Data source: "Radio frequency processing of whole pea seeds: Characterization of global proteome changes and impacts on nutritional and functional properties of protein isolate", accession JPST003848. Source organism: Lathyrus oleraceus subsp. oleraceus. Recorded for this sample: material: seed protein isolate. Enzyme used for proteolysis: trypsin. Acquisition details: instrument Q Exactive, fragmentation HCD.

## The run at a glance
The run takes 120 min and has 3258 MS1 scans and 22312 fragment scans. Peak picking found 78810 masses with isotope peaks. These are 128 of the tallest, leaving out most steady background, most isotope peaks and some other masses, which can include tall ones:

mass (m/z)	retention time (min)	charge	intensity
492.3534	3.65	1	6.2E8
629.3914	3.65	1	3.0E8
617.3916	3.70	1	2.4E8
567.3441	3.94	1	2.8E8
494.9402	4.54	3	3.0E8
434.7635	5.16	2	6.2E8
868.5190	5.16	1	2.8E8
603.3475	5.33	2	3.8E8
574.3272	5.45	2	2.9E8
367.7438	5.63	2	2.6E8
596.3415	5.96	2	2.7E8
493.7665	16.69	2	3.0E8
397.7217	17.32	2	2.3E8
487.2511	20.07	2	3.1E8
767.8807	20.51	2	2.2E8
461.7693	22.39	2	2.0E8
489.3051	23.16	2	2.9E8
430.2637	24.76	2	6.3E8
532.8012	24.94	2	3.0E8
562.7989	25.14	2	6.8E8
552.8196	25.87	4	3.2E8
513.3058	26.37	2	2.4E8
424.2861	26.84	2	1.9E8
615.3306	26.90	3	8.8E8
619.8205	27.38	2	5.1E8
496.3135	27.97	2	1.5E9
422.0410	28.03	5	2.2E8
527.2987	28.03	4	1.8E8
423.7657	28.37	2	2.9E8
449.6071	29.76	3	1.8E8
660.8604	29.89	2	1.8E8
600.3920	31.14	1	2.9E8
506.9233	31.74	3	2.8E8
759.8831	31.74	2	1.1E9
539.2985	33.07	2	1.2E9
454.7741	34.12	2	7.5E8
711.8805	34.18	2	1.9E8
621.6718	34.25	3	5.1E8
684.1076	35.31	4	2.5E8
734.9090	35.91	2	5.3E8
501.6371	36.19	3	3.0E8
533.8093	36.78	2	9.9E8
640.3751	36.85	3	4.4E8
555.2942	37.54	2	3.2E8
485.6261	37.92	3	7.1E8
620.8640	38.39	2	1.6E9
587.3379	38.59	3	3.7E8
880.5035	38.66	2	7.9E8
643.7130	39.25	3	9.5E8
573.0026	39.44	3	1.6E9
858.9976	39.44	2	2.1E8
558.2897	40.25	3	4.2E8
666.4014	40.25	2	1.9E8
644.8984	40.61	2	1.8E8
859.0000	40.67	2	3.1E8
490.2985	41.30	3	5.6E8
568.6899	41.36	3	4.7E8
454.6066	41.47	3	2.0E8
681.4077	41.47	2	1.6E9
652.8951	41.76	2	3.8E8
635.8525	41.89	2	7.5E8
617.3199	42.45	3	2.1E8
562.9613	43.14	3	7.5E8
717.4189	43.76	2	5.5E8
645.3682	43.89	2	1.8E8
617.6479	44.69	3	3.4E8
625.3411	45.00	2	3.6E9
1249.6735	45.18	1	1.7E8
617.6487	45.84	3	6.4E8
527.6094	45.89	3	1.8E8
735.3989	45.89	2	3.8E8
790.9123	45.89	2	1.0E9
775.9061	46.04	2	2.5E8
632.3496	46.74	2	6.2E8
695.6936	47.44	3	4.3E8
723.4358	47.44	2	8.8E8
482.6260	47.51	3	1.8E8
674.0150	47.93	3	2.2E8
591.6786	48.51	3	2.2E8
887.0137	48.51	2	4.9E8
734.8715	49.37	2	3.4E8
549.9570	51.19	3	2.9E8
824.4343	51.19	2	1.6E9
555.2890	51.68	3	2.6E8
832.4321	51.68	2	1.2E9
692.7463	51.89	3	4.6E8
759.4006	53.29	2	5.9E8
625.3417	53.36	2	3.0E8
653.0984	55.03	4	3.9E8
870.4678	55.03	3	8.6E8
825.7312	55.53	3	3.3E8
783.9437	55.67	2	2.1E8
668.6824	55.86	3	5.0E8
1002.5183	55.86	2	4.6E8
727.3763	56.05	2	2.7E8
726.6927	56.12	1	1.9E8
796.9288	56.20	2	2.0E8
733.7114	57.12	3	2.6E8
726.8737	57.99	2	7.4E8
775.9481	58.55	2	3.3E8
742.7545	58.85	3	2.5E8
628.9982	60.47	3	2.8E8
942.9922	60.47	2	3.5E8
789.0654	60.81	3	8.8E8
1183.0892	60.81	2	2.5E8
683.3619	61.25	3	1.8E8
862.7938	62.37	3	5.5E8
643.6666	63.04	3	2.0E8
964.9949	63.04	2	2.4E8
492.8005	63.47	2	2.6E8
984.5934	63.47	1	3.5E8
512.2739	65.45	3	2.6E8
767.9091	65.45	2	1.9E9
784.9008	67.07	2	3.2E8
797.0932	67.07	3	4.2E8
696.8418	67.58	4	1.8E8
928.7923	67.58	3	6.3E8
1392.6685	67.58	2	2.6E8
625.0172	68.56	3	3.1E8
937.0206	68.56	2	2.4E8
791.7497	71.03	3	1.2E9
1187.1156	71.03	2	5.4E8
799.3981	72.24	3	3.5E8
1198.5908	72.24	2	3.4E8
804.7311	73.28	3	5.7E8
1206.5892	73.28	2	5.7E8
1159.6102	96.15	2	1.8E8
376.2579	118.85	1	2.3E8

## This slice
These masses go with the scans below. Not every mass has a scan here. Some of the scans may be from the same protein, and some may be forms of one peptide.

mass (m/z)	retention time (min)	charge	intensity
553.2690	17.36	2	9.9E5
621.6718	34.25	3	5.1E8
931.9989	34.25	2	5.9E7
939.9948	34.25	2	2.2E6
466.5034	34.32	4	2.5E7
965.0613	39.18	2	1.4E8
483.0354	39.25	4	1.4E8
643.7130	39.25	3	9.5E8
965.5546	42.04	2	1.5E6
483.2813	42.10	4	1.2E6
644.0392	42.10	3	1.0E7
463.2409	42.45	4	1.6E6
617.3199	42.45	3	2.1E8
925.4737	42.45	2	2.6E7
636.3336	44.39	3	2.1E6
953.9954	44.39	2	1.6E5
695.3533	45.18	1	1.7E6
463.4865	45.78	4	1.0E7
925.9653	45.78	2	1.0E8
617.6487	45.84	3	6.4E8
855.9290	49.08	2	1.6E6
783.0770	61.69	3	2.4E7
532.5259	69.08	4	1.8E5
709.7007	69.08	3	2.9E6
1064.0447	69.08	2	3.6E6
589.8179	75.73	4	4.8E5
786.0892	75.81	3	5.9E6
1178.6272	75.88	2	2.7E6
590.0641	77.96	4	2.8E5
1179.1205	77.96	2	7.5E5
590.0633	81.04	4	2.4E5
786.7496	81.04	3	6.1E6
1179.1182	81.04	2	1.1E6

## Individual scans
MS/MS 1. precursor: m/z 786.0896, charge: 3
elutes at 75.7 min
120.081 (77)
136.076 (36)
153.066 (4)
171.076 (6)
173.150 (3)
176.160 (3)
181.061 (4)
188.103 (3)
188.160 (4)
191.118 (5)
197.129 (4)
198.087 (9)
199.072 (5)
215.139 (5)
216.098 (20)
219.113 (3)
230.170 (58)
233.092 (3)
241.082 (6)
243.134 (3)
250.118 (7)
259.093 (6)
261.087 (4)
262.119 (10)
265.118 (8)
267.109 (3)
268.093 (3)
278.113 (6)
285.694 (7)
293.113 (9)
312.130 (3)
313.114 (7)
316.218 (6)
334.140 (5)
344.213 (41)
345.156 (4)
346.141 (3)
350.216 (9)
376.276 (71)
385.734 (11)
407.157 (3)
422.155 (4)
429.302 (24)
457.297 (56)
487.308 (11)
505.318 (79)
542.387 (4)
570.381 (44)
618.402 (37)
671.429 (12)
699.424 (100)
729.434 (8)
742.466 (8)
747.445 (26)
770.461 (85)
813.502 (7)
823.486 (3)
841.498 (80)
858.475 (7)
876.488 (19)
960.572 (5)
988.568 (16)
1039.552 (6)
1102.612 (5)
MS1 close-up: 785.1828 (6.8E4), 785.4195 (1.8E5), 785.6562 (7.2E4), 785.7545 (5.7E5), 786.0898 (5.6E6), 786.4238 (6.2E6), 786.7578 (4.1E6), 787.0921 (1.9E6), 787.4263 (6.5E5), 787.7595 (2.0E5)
Rank 1: [TMT6plex]-NILEAAFNTNYEEIEK[TMT6plex]
Estimated confidence: very high, 99%
Labelled peaks: 120.081 [immonium F], 136.076 [immonium Y], 188.103 [internal NT-CO], 191.118 [internal AF-CO], 198.087 [internal NT-H2O], 215.139 [internal LE-CO], 216.098 [internal NT], 219.113 [internal AF], 230.170 [whole tag], 241.082 [internal EE-H2O], 243.134 [internal LE], 250.118 [internal NY-CO], 259.093 [internal EE], 262.119 [internal FN], 265.118 [internal YE-CO], 278.113 [internal NY], 293.113 [internal YE], 316.218 [a1], 344.213 [b1], 376.276 [y1], 407.157 [internal NYE], 422.155 [internal YEE], 429.302 [a2], 457.297 [b2], 487.308 [y2-H2O], 505.318 [y2], 542.387 [a3], 570.381 [b3], 618.402 [y3], 671.429 [a4], 699.424 [b4], 729.434 [y4-H2O], 742.466 [a5], 747.445 [y4], 770.461 [b5], 813.502 [a6], 823.486 [b6-H2O], 841.498 [b6], 858.475 [y5-H2O], 876.488 [y5], 960.572 [a7], 988.568 [b7], 1039.552 [y6], 1102.612 [b8]

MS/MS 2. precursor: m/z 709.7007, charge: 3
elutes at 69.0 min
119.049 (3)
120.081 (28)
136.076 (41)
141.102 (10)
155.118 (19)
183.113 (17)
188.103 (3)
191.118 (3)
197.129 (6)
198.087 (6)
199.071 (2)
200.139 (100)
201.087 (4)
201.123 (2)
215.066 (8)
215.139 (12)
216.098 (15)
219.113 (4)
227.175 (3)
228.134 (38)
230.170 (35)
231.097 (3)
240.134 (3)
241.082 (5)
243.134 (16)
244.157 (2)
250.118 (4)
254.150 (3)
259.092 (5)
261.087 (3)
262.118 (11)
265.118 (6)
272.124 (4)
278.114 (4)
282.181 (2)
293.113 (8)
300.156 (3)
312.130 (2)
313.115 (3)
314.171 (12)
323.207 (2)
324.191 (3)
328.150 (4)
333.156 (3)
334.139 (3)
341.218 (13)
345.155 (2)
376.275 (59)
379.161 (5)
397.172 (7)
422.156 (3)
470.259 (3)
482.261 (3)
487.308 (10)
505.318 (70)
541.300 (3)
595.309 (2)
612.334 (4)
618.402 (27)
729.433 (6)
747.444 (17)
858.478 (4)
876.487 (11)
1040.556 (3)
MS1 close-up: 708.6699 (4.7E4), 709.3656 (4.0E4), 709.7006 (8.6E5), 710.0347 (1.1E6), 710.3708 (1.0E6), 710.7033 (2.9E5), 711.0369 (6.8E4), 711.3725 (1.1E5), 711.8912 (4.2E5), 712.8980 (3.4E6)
Compared with scan 1, this peptide measures about 229.17 Da lighter. The peaks in common include that scan's y1, y2, y3, y4 and y5. Shifted by that mass: that scan's b2 to 228.134, b3 to 341.218, b4 to 470.259, b5 to 541.300, b6 to 612.334.
Rank 1: NILEAAFNTNYEEIEK[TMT6plex]
Estimated confidence: very high, 99%
Labelled peaks: 120.081 [immonium F], 136.076 [immonium Y], 188.103 [internal NT-CO], 191.118 [internal AF-CO], 198.087 [internal NT-H2O], 200.139 [a2], 201.087 [internal EA], 215.139 [internal LE-CO], 216.098 [internal NT], 219.113 [internal AF], 227.175 [internal IL], 228.134 [b2], 230.170 [whole tag], 231.097 [internal EE-CO], 241.082 [internal EE-H2O], 243.134 [internal LE], 244.157 [y2-H2O++], 250.118 [internal NY-CO], 259.092 [internal EE], 262.118 [internal FN], 265.118 [internal YE-CO], 272.124 [internal EAA], 278.114 [internal NY], 293.113 [internal YE], 314.171 [internal LEA], 323.207 [b3-H2O], 324.191 [b3-NH3], 333.156 [internal AFN], 341.218 [b3], 376.275 [y1], 379.161 [internal TNY], 422.156 [internal YEE], 470.259 [b4], 487.308 [y2-H2O], 505.318 [y2], 541.300 [b5], 595.309 [b6-NH3], 612.334 [b6], 618.402 [y3], 729.433 [y4-H2O], 747.444 [y4], 858.478 [y5-H2O], 876.487 [y5]

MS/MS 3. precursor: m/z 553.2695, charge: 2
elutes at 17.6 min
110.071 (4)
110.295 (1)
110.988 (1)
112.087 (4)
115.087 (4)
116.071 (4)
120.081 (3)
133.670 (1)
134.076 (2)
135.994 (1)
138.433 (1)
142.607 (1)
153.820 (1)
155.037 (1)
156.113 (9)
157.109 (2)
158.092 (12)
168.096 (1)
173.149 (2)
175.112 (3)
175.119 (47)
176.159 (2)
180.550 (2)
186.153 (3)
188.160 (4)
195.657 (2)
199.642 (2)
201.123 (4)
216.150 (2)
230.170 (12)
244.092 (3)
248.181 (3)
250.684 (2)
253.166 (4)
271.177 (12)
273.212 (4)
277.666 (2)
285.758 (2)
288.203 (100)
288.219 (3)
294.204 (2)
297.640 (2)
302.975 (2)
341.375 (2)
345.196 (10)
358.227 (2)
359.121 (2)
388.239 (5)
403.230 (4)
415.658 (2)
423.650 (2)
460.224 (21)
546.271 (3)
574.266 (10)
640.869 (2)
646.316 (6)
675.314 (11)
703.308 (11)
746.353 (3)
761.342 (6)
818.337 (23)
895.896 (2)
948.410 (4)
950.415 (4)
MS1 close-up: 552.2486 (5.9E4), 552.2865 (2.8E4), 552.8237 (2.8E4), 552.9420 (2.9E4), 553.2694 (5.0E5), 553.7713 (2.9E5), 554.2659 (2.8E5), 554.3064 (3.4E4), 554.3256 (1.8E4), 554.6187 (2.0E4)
Rank 1: [TMT6plex]-DDNEDLR
Estimated confidence: very high, 99%
Labelled peaks: 112.087 [immonium R-NH3], 157.109 [y1-H2O], 158.092 [y1-NH3], 175.119 [y1], 230.170 [whole tag], 244.092 [internal NE], 271.177 [y2-NH3], 288.203 [y2], 345.196 [b1], 359.121 [internal DNE], 403.230 [y3], 460.224 [b2], 546.271 [a3], 574.266 [b3], 646.316 [y5], 675.314 [a4], 703.308 [b4], 761.342 [y6], 818.337 [b5]

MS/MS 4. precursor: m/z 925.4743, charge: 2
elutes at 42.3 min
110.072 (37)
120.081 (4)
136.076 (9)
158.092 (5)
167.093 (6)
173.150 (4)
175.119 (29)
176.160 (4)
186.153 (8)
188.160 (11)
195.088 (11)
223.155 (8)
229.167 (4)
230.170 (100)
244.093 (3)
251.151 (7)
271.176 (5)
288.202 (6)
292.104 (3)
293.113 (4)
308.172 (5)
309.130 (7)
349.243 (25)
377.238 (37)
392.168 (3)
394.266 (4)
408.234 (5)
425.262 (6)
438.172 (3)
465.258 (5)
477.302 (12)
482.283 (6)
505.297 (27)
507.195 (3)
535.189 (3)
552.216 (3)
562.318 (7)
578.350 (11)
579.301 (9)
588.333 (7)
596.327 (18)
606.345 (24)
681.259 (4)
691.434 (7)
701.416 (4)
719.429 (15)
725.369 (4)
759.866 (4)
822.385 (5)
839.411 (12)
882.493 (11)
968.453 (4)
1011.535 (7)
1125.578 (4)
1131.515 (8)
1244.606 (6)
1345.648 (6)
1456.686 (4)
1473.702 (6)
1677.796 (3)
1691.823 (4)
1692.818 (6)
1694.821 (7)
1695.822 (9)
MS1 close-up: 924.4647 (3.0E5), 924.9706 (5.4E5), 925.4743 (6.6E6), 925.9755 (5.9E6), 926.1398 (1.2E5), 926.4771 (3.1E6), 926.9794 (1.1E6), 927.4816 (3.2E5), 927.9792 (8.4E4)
Rank 1: [TMT6plex]-FQTLYENENGHIR
Estimated confidence: very high, 99%
Labelled peaks: 110.072 [immonium H], 120.081 [immonium F], 136.076 [immonium Y], 158.092 [y1-NH3], 167.093 [internal GH-CO], 175.119 [y1], 195.088 [internal GH], 223.155 [internal HI-CO], 230.170 [whole tag], 244.093 [internal EN], 251.151 [internal HI], 271.176 [y2-NH3], 288.202 [y2], 293.113 [internal YE], 308.172 [internal GHI], 309.130 [internal NGH], 349.243 [a1], 377.238 [b1], 408.234 [y3-NH3], 425.262 [y3], 438.172 [internal ENGH], 465.258 [y4-NH3], 477.302 [a2], 482.283 [y4], 505.297 [b2], 578.350 [a3], 579.301 [y5-NH3], 588.333 [b3-H2O], 596.327 [y5], 606.345 [b3], 691.434 [a4], 701.416 [b4-H2O], 719.429 [b4], 725.369 [y6], 822.385 [y7-NH3], 839.411 [y7], 882.493 [b5], 968.453 [y8], 1011.535 [b6], 1125.578 [b7], 1131.515 [y9], 1244.606 [y10], 1345.648 [y11], 1456.686 [y12-NH3], 1473.702 [y12]

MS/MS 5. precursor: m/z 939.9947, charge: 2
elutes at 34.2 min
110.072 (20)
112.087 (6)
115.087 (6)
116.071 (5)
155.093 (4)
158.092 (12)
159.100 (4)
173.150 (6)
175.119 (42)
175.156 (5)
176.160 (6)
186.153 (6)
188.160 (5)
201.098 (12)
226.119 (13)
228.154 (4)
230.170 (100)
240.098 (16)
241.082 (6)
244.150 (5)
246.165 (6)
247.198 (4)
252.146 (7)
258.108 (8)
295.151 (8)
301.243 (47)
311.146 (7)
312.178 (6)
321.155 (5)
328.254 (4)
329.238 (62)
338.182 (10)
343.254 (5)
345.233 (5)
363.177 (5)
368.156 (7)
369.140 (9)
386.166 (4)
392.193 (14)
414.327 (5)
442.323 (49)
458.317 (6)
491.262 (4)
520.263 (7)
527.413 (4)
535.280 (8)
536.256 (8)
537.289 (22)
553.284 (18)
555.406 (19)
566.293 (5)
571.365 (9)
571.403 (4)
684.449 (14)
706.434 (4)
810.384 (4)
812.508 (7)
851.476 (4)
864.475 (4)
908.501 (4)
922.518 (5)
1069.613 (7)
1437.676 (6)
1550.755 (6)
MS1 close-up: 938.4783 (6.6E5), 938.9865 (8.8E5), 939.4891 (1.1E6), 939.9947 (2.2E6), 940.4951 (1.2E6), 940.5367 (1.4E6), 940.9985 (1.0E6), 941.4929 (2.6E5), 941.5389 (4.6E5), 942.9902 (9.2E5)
Rank 1: [TMT6plex]-VLLEQQEQEP[Oxidation]QHR
Estimated confidence: moderate, 65%
Labelled peaks: 110.072 [immonium H], 112.087 [immonium R-NH3], 158.092 [y1-NH3], 175.119 [y1], 230.170 [whole tag], 240.098 [internal EQ-H2O], 258.108 [internal EQ], 295.151 [y2-NH3], 301.243 [a1], 312.178 [y2], 329.238 [b1], 368.156 [internal EQQ-H2O], 386.166 [internal EQQ], 414.327 [a2], 442.323 [b2], 527.413 [a3], 536.256 [y4-NH3], 553.284 [y4], 555.406 [b3], 684.449 [b4], 810.384 [y6], 812.508 [b5], 1069.613 [b7], 1437.676 [y11], 1550.755 [y12]

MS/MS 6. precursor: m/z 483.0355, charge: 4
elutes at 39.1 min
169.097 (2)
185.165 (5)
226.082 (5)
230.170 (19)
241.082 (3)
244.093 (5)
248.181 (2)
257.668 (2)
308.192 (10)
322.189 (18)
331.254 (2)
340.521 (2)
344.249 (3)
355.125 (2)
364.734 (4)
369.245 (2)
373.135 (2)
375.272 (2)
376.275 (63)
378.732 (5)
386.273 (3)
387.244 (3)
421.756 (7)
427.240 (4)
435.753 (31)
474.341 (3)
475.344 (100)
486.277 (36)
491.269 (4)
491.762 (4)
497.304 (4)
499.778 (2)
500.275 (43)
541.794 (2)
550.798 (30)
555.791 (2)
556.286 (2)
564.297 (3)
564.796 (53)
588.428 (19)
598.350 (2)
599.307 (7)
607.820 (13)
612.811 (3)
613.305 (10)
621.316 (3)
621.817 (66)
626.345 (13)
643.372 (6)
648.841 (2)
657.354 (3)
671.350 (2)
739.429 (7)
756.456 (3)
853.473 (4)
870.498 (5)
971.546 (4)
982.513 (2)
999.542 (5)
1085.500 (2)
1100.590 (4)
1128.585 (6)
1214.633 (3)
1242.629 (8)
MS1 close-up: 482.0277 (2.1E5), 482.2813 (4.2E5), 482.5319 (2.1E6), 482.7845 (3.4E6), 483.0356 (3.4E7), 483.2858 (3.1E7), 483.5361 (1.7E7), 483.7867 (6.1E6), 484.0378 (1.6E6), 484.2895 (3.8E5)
Rank 1: [TMT6plex]-RQEINEENVIVK[TMT6plex]
Estimated confidence: very high, 99%
Labelled peaks: 226.082 [internal NE-H2O], 230.170 [whole tag], 244.093 [internal NE], 257.668 [b2++], 322.189 [b3++], 344.249 [y4++], 355.125 [internal NEE-H2O], 373.135 [internal NEE], 376.275 [y1], 378.732 [b4++], 386.273 [b1], 427.240 [b5-NH3++], 435.753 [b5++], 475.344 [y2], 491.269 [b6-H2O++], 491.762 [b6-NH3++], 497.304 [b2-NH3], 500.275 [b6++], 555.791 [b7-H2O++], 556.286 [b7-NH3++], 564.796 [b7++], 588.428 [y3], 612.811 [b8-H2O++], 613.305 [b8-NH3++], 621.817 [b8++], 626.345 [b3-NH3], 643.372 [b3], 671.350 [b9++], 739.429 [b4-NH3], 756.456 [b4], 853.473 [b5-NH3], 870.498 [b5], 971.546 [a6], 982.513 [b6-NH3], 999.542 [b6], 1100.590 [a7], 1128.585 [b7], 1214.633 [a8], 1242.629 [b8]

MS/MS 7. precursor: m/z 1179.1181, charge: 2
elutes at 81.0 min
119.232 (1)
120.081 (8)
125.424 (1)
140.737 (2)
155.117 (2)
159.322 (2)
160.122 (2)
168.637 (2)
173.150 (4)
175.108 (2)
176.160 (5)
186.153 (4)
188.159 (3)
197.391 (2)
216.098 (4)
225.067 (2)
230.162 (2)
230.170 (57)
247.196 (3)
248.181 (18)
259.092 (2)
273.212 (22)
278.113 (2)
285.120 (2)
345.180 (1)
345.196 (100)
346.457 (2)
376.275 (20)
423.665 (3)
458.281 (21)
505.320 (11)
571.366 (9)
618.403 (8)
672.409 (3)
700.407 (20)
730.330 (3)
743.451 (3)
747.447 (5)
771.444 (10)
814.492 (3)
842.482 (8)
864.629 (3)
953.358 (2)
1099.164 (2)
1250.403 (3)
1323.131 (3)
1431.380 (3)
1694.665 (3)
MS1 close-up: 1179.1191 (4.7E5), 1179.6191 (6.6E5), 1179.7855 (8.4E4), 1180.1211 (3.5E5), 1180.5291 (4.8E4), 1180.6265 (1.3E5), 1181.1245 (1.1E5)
Compared with scan 1, this peptide measures about 0.97 Da heavier. Shared peaks include scan 1's y1, y2, y3 and y4. Shifted by that mass: scan 1's b1 to 345.196, b2 to 458.281, b3 to 571.366, b4 to 700.407, b5 to 771.444.
Rank 1: [TMT6plex]-N[Deamidated]ILEAAFNTNYEEIEK[TMT6plex]
Estimated confidence: very high, 99%
Labelled peaks: 120.081 [immonium F], 216.098 [internal NT], 230.170 [whole tag], 259.092 [internal EE], 278.113 [internal NY], 345.196 [b1], 376.275 [y1], 458.281 [b2], 505.320 [y2], 571.366 [b3], 618.403 [y3], 672.409 [a4], 700.407 [b4], 743.451 [a5], 747.447 [y4], 771.444 [b5], 814.492 [a6], 842.482 [b6]

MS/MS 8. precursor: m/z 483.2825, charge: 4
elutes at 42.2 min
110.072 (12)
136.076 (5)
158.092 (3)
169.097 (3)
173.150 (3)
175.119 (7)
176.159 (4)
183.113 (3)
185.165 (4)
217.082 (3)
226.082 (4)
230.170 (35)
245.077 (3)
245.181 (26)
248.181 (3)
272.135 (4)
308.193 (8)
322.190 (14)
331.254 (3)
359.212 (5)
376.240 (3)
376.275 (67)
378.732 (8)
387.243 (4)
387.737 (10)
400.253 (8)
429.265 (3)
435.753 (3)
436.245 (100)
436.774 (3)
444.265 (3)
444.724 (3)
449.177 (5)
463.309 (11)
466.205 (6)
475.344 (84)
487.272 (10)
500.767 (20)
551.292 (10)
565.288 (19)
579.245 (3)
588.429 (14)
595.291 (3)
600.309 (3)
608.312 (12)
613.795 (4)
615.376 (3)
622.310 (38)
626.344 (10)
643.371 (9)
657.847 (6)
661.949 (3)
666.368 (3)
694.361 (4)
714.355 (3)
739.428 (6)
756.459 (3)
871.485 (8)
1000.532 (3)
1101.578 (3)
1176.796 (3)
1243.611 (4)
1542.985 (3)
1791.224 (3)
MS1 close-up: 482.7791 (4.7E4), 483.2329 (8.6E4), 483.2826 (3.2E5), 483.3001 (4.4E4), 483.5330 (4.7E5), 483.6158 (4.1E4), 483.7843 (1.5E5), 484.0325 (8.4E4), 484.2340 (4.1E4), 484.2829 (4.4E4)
Compared with scan 6, the neutral mass is about 0.99 Da heavier. Recurring here: that scan's b3, b3++, b4, b4++, y1, y2 and y3. Shifted by that mass, divided by the ion's charge: scan 6's b5 to 871.485, b5++ to 436.245, b6 to 1000.532, b6++ to 500.767, b7++ to 565.288.
Rank 1: [TMT6plex]-RQEIN[Deamidated]EENVIVK[TMT6plex]
Estimated confidence: very high, 99%
Labelled peaks: 217.082 [internal N[Deamidated]E-CO], 230.170 [whole tag], 245.077 [internal N[Deamidated]E], 322.190 [b3++], 376.275 [y1], 378.732 [b4++], 436.245 [b5++], 475.344 [y2], 500.767 [b6++], 565.288 [b7++], 588.429 [y3], 613.795 [b8-NH3++], 615.376 [a3], 622.310 [b8++], 626.344 [b3-NH3], 643.371 [b3], 739.428 [b4-NH3], 756.459 [b4], 871.485 [b5], 1000.532 [b6], 1243.611 [b8]

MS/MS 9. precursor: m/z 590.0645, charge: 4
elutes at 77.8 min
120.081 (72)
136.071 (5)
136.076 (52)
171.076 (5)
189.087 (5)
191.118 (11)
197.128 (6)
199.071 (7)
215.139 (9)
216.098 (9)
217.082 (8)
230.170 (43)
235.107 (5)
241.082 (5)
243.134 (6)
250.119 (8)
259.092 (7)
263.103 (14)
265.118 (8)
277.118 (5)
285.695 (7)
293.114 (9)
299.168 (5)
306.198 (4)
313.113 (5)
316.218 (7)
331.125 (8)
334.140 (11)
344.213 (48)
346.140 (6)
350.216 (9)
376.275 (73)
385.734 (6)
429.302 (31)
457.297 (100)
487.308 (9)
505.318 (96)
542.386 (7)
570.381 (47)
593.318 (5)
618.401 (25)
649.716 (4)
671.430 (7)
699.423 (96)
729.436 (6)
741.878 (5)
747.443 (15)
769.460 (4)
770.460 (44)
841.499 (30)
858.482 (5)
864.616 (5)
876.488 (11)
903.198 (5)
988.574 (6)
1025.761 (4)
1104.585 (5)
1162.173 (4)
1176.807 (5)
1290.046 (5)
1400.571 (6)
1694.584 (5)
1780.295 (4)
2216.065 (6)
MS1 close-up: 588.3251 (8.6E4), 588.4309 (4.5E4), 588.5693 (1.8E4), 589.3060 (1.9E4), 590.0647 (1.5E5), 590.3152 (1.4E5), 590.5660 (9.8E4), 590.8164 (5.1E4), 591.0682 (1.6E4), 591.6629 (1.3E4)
Rank 1: [TMT6plex]-NILEAAFNTDYEEIEK[TMT6plex]
Estimated confidence: very high, 99%
Labelled peaks: 120.081 [immonium F], 136.076 [immonium Y], 189.087 [internal TD-CO], 199.071 [internal TD-H2O], 215.139 [internal LE-CO], 216.098 [internal NT], 217.082 [internal TD], 230.170 [whole tag], 241.082 [internal EE-H2O], 243.134 [internal LE], 259.092 [internal EE], 265.118 [internal YE-CO], 293.114 [internal YE], 313.113 [internal NTD-H2O], 316.218 [a1], 331.125 [internal NTD], 344.213 [b1], 376.275 [y1], 429.302 [a2], 457.297 [b2], 487.308 [y2-H2O], 505.318 [y2], 542.386 [a3], 570.381 [b3], 618.401 [y3], 671.430 [a4], 699.423 [b4], 729.436 [y4-H2O], 747.443 [y4], 770.460 [b5], 841.499 [b6], 858.482 [y5-H2O], 876.488 [y5], 988.574 [b7]

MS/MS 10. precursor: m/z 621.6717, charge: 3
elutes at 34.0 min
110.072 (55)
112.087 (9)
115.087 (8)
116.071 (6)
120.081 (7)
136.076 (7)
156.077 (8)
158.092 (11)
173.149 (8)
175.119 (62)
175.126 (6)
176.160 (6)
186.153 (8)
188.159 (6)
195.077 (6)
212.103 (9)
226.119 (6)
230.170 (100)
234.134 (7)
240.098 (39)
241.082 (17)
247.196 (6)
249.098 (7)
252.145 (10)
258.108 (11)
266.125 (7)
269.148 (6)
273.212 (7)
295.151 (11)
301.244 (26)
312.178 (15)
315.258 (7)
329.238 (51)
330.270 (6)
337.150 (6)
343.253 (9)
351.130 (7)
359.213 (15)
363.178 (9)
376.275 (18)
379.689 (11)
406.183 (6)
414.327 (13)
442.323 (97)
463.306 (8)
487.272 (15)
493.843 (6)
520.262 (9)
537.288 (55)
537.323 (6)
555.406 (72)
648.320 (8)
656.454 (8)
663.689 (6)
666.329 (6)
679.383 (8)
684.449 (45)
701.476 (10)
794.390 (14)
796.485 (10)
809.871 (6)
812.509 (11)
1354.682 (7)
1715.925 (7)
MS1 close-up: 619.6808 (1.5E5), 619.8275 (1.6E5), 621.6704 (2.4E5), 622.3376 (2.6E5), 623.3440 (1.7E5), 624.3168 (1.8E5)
Rank 1: [TMT6plex]-VLLEQQEQEPQHR
Estimated confidence: very high, 99%
Labelled peaks: 110.072 [immonium H], 112.087 [immonium R-NH3], 158.092 [y1-NH3], 175.119 [y1], 226.119 [internal PQ], 230.170 [whole tag], 240.098 [internal EQ-H2O], 258.108 [internal EQ], 266.125 [internal QH], 269.148 [y4++], 295.151 [y2-NH3], 301.244 [a1], 312.178 [y2], 329.238 [b1], 363.178 [internal PQH], 414.327 [a2], 442.323 [b2], 520.262 [y4-NH3], 537.288 [y4], 555.406 [b3], 648.320 [y5-H2O], 656.454 [a4], 666.329 [y5], 684.449 [b4], 794.390 [y6], 812.509 [b5]

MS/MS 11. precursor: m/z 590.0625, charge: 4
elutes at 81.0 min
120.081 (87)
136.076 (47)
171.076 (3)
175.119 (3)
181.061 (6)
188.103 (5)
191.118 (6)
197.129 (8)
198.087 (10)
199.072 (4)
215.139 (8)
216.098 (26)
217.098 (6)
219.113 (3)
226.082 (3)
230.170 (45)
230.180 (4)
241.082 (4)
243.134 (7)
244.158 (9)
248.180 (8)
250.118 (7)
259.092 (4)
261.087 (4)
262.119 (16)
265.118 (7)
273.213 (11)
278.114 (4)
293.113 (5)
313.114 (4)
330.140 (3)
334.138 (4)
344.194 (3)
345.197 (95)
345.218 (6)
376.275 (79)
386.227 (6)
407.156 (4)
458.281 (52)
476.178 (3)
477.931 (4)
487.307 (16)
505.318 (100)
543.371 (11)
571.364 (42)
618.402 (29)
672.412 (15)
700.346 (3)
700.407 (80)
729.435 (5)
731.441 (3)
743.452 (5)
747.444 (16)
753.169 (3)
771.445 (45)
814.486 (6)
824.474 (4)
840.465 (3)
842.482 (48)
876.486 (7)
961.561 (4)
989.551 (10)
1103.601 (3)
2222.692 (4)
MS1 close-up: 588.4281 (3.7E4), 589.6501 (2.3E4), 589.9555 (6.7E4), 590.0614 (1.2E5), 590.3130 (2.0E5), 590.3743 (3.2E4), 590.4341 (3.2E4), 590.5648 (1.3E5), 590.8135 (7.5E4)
The same neutral mass as scan 7, at another charge and at about the same time. Shared peaks include scan 7's b3, b4, b5, b6, y1, y2, y3 and y4.
Rank 1: [TMT6plex]-N[Deamidated]ILEAAFNTNYEEIEK[TMT6plex]
Estimated confidence: very high, 99%
Labelled peaks: 120.081 [immonium F], 136.076 [immonium Y], 188.103 [internal NT-CO], 191.118 [internal AF-CO], 198.087 [internal NT-H2O], 215.139 [internal LE-CO], 216.098 [internal NT], 219.113 [internal AF], 230.170 [whole tag], 241.082 [internal EE-H2O], 243.134 [internal LE], 244.158 [y2-H2O++], 250.118 [internal NY-CO], 259.092 [internal EE], 262.119 [internal FN], 265.118 [internal YE-CO], 278.114 [internal NY], 293.113 [internal YE], 330.140 [internal NTN], 345.197 [b1], 376.275 [y1], 407.156 [internal NYE], 458.281 [b2], 487.307 [y2-H2O], 505.318 [y2], 543.371 [a3], 571.364 [b3], 618.402 [y3], 672.412 [a4], 700.407 [b4], 729.435 [y4-H2O], 743.452 [a5], 747.444 [y4], 771.445 [b5], 814.486 [a6], 824.474 [b6-H2O], 842.482 [b6], 876.486 [y5], 961.561 [a7], 989.551 [b7], 1103.601 [b8]

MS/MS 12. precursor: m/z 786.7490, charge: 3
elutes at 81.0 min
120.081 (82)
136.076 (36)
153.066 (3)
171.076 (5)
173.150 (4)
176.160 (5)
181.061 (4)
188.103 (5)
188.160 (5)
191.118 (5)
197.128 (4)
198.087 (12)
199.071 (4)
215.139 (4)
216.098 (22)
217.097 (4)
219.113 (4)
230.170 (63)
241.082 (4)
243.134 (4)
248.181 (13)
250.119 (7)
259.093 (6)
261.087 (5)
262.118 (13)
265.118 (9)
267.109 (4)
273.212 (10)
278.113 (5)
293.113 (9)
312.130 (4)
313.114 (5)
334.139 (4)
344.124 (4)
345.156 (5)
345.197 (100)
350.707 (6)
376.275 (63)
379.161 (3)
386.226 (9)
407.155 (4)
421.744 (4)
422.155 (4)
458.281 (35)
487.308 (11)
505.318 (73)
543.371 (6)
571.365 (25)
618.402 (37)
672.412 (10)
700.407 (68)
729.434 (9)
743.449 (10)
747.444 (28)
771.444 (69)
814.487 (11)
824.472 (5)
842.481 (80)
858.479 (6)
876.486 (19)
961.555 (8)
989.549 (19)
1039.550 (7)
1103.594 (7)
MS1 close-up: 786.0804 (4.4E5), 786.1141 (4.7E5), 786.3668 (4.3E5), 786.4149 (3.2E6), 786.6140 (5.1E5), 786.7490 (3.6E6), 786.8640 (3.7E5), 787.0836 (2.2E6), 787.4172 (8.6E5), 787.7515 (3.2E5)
Relative to scan 9, the neutral mass is about 1.00 Da heavier. Shared peaks include that scan's y1, y2, y3, y4 and y5. Moved by the same mass: scan 9's b2 to 458.281, b3 to 571.365, b4 to 700.407, b5 to 771.444, b6 to 842.481.
Rank 1: [TMT6plex]-N[Deamidated]ILEAAFNTDYEEIEK[TMT6plex]
Estimated confidence: high, 90%
Labelled peaks: 120.081 [immonium F], 136.076 [immonium Y], 188.103 [internal NT-CO], 191.118 [internal AF-CO], 198.087 [internal NT-H2O], 215.139 [internal LE-CO], 216.098 [internal NT], 219.113 [internal AF], 230.170 [whole tag], 241.082 [internal EE-H2O], 243.134 [internal LE], 259.093 [internal EE], 262.118 [internal FN], 265.118 [internal YE-CO], 293.113 [internal YE], 345.197 [b1], 376.275 [y1], 422.155 [internal YEE], 458.281 [b2], 487.308 [y2-H2O], 505.318 [y2], 543.371 [a3], 571.365 [b3], 618.402 [y3], 672.412 [a4], 700.407 [b4], 729.434 [y4-H2O], 743.449 [a5], 747.444 [y4], 771.444 [b5], 814.487 [a6], 824.472 [b6-H2O], 842.481 [b6], 858.479 [y5-H2O], 876.486 [y5], 961.555 [a7], 989.549 [b7], 1039.550 [y6], 1103.594 [b8]

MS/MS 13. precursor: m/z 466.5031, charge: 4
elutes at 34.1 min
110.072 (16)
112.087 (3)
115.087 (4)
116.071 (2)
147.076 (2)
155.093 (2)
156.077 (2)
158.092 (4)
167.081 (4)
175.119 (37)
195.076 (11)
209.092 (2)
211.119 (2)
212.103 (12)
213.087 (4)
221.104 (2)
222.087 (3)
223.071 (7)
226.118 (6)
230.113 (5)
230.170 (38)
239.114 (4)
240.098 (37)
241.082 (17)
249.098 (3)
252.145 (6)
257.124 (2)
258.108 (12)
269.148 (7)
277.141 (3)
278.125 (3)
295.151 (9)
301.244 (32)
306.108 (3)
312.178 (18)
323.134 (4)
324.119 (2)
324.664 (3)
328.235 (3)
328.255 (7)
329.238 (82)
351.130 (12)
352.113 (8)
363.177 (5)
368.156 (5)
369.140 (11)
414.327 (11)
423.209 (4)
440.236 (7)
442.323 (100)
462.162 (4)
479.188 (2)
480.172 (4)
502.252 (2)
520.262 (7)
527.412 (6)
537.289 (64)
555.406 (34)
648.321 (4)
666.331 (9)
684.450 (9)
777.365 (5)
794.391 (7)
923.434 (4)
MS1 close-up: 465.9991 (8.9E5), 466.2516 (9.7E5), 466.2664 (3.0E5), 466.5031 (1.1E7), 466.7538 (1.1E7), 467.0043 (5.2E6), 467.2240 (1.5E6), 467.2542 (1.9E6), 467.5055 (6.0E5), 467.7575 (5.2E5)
The same neutral mass as scan 10, in a different charge state and at about the same time. Recurring here: that scan's b3, b4, y1, y2, y4, y4++, y5 and y6.
Rank 1: [TMT6plex]-VLLEQQEQEPQHR
Estimated confidence: very high, 99%
Labelled peaks: 110.072 [immonium H], 112.087 [immonium R-NH3], 158.092 [y1-NH3], 175.119 [y1], 226.118 [internal PQ], 230.113 [internal EQ-CO], 230.170 [whole tag], 240.098 [internal EQ-H2O], 257.124 [internal QQ], 258.108 [internal EQ], 269.148 [y4++], 295.151 [y2-NH3], 301.244 [a1], 312.178 [y2], 324.664 [y5-H2O++], 329.238 [b1], 363.177 [internal PQH], 414.327 [a2], 423.209 [y3-NH3], 440.236 [y3], 442.323 [b2], 520.262 [y4-NH3], 527.412 [a3], 537.289 [y4], 555.406 [b3], 648.321 [y5-H2O], 666.331 [y5], 684.450 [b4], 777.365 [y6-NH3], 794.391 [y6], 923.434 [y7]

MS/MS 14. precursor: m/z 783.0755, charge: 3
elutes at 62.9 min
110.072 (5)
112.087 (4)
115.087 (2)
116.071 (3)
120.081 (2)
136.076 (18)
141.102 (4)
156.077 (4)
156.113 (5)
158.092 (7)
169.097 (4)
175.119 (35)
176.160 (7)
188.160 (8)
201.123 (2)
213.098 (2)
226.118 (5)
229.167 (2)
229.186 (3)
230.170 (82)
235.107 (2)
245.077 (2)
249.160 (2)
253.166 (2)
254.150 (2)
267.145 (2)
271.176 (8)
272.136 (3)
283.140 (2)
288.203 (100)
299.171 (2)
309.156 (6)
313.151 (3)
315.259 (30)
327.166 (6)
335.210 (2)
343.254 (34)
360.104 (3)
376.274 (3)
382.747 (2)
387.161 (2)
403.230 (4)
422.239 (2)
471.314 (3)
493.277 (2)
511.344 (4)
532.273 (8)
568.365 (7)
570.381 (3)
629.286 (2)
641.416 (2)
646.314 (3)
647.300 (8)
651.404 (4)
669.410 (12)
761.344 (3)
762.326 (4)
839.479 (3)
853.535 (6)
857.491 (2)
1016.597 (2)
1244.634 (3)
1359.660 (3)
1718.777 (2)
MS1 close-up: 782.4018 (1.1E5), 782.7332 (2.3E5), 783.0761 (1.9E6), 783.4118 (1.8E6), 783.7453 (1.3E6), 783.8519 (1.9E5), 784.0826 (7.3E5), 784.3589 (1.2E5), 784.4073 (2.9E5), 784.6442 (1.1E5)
Compared with scan 3, this peptide measures about 1241.68 Da heavier. Shared peaks include that scan's y1, y2 and y3.
Rank 1: [TMT6plex]-LPAGTIAYLANRDDN[Deamidated]EDLR
Estimated confidence: moderate, 75%
Alternative assignments: [TMT6plex]-LPAGTIAYLAN[Deamidated]RDDNEDLR (very low, 20%)
Positional isomers that this scan does not fully resolve.
Labelled peaks (top candidate): 112.087 [immonium R-NH3], 136.076 [immonium Y], 141.102 [internal PA-CO], 158.092 [y1-NH3], 169.097 [internal PA], 175.119 [y1], 226.118 [internal PAG], 230.170 [whole tag], 235.107 [internal AY], 245.077 [internal N[Deamidated]E], 271.176 [y2-NH3], 272.136 [internal RD], 288.203 [y2], 299.171 [internal LAN], 315.259 [a1], 327.166 [internal PAGT], 343.254 [b1], 360.104 [internal DN[Deamidated]E], 387.161 [internal RDD], 403.230 [y3], 511.344 [b3], 532.273 [y4], 568.365 [b4], 629.286 [y5-H2O], 641.416 [a5], 647.300 [y5], 651.404 [b5-H2O], 669.410 [b5], 762.326 [y6], 853.535 [b7], 1016.597 [b8]

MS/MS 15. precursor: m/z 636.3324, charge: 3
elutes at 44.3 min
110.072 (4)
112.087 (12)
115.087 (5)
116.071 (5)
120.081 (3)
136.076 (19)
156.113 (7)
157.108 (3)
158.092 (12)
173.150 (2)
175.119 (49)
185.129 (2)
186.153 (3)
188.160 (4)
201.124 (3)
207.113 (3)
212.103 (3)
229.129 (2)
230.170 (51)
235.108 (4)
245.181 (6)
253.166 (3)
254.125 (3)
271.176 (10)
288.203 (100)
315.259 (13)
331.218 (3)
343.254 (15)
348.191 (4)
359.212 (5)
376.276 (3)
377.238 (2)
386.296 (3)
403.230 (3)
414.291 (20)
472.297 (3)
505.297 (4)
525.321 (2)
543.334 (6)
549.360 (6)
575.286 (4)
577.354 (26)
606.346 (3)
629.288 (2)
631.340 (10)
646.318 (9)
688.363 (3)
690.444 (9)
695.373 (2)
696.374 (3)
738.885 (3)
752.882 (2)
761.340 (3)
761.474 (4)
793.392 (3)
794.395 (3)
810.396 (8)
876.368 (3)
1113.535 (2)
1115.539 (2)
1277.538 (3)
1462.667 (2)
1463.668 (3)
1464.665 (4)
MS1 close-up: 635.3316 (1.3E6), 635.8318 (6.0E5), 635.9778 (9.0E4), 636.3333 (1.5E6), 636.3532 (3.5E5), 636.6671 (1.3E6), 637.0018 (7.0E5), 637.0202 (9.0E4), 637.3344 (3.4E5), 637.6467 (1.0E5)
Relative to scan 3, this peptide measures about 801.45 Da heavier. Shared peaks include that scan's y1, y2, y3, y5 and y6.
Rank 1: [TMT6plex]-IAYLANRDDNEDLR
Estimated confidence: very high, 99%
Labelled peaks: 112.087 [immonium R-NH3], 136.076 [immonium Y], 157.108 [y1-H2O], 158.092 [y1-NH3], 175.119 [y1], 185.129 [internal LA], 207.113 [internal AY-CO], 230.170 [whole tag], 235.108 [internal AY], 271.176 [y2-NH3], 288.203 [y2], 315.259 [a1], 343.254 [b1], 348.191 [internal AYL], 386.296 [a2], 403.230 [y3], 414.291 [b2], 549.360 [a3], 577.354 [b3], 629.288 [y5-NH3], 631.340 [b9++], 646.318 [y5], 688.363 [b10++], 690.444 [b4], 752.882 [b11++], 761.340 [y6], 761.474 [b5], 810.396 [b12++], 876.368 [y7]

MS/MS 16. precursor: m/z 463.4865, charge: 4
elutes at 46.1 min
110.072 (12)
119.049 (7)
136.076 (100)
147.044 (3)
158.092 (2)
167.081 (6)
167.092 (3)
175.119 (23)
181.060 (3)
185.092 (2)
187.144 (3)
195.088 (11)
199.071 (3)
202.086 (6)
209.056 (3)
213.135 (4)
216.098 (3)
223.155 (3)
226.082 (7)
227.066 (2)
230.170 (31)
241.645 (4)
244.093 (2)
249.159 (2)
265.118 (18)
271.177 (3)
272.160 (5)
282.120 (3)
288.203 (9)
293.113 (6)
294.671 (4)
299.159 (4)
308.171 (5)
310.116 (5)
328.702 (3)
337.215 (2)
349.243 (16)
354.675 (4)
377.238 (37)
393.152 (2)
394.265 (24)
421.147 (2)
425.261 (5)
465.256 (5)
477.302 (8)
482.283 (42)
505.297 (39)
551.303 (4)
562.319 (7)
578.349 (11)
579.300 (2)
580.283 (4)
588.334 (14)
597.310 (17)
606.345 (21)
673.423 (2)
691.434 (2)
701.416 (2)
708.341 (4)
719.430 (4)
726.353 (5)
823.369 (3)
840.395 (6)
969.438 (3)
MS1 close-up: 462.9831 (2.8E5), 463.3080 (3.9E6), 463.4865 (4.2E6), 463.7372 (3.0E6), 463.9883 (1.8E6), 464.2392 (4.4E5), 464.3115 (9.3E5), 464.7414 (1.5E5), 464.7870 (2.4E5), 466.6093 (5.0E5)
Relative to scan 4, the neutral mass is about 0.98 Da heavier. Recurring here: scan 4's b1, b2, b3, b4, y1, y2, y3 and y4. Moved by the same mass: scan 4's y5 to 597.310, y6 to 726.353, y7 to 840.395, y8 to 969.438.
Rank 1: [TMT6plex]-FQTLYENEN[Deamidated]GHIR
Estimated confidence: very high, 99%
Labelled peaks: 110.072 [immonium H], 136.076 [immonium Y], 158.092 [y1-NH3], 167.092 [internal GH-CO], 175.119 [y1], 195.088 [internal GH], 213.135 [y3++], 216.098 [internal EN-CO], 226.082 [internal EN-H2O], 230.170 [whole tag], 241.645 [y4++], 244.093 [internal EN], 265.118 [internal YE-CO], 271.177 [y2-NH3], 288.203 [y2], 293.113 [internal YE], 299.159 [y5++], 308.171 [internal GHI], 310.116 [internal N[Deamidated]GH], 349.243 [a1], 354.675 [y6-H2O++], 377.238 [b1], 425.261 [y3], 465.256 [y4-NH3], 477.302 [a2], 482.283 [y4], 505.297 [b2], 578.349 [a3], 580.283 [y5-NH3], 588.334 [b3-H2O], 597.310 [y5], 606.345 [b3], 691.434 [a4], 701.416 [b4-H2O], 708.341 [y6-H2O], 719.430 [b4], 726.353 [y6], 823.369 [y7-NH3], 840.395 [y7], 969.438 [y8]

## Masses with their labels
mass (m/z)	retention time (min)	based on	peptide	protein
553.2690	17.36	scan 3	[TMT6plex]-DDNEDLR	vc-2
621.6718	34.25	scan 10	[TMT6plex]-VLLEQQEQEPQHR	vc-2
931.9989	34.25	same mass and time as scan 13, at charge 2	[TMT6plex]-VLLEQQEQEPQHR	vc-2
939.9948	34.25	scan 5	[TMT6plex]-VLLEQQEQEP[Oxidation]QHR (uncertain)	vc-2, if the peptide is right
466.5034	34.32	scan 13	[TMT6plex]-VLLEQQEQEPQHR	vc-2
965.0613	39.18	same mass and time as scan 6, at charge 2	[TMT6plex]-RQEINEENVIVK[TMT6plex]	vc-2
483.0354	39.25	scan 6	[TMT6plex]-RQEINEENVIVK[TMT6plex]	vc-2
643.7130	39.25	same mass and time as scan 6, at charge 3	[TMT6plex]-RQEINEENVIVK[TMT6plex]	vc-2
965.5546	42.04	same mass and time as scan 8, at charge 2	[TMT6plex]-RQEIN[Deamidated]EENVIVK[TMT6plex]	vc-2
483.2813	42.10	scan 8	[TMT6plex]-RQEIN[Deamidated]EENVIVK[TMT6plex]	vc-2
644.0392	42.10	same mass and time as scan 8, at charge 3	[TMT6plex]-RQEIN[Deamidated]EENVIVK[TMT6plex]	vc-2
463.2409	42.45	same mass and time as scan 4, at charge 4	[TMT6plex]-FQTLYENENGHIR	vc-2
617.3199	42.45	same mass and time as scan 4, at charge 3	[TMT6plex]-FQTLYENENGHIR	vc-2
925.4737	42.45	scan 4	[TMT6plex]-FQTLYENENGHIR	vc-2
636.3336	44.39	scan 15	[TMT6plex]-IAYLANRDDNEDLR	vc-2
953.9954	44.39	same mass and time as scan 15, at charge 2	[TMT6plex]-IAYLANRDDNEDLR	vc-2
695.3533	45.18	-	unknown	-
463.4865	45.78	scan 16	[TMT6plex]-FQTLYENEN[Deamidated]GHIR	vc-2
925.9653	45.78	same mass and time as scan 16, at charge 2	[TMT6plex]-FQTLYENEN[Deamidated]GHIR	vc-2
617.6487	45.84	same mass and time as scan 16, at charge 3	[TMT6plex]-FQTLYENEN[Deamidated]GHIR	vc-2
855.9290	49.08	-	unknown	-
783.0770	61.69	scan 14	[TMT6plex]-LPAGTIAYLANRDDN[Deamidated]EDLR (site uncertain)	vc-2
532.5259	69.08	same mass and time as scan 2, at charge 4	NILEAAFNTNYEEIEK[TMT6plex]	vc-2
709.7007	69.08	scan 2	NILEAAFNTNYEEIEK[TMT6plex]	vc-2
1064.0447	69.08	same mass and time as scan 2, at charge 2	NILEAAFNTNYEEIEK[TMT6plex]	vc-2
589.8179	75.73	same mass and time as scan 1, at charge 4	[TMT6plex]-NILEAAFNTNYEEIEK[TMT6plex]	vc-2
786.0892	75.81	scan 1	[TMT6plex]-NILEAAFNTNYEEIEK[TMT6plex]	vc-2
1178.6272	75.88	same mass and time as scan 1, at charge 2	[TMT6plex]-NILEAAFNTNYEEIEK[TMT6plex]	vc-2
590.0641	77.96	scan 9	[TMT6plex]-NILEAAFNTDYEEIEK[TMT6plex]	vc-2 (or a close relative)
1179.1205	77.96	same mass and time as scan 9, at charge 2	[TMT6plex]-NILEAAFNTDYEEIEK[TMT6plex]	vc-2 (or a close relative)
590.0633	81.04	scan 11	[TMT6plex]-N[Deamidated]ILEAAFNTNYEEIEK[TMT6plex]	vc-2
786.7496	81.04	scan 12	[TMT6plex]-N[Deamidated]ILEAAFNTDYEEIEK[TMT6plex]	vc-2 (or a close relative)
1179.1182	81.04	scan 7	[TMT6plex]-N[Deamidated]ILEAAFNTNYEEIEK[TMT6plex]	vc-2

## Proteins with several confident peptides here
- Scans 1, 2, 3, 4, 6, 7, 8, 9, 10, 11, 12, 13, 14, 15 and 16: 8 peptides of Vicilin 47k (vc-2, D3VNE2). These scans cover residues 39-51, 123-141, 176-204 and 211-222 of its 438 residues. 1 of the peptides could also come from a close relative. Scan 5 may belong here too.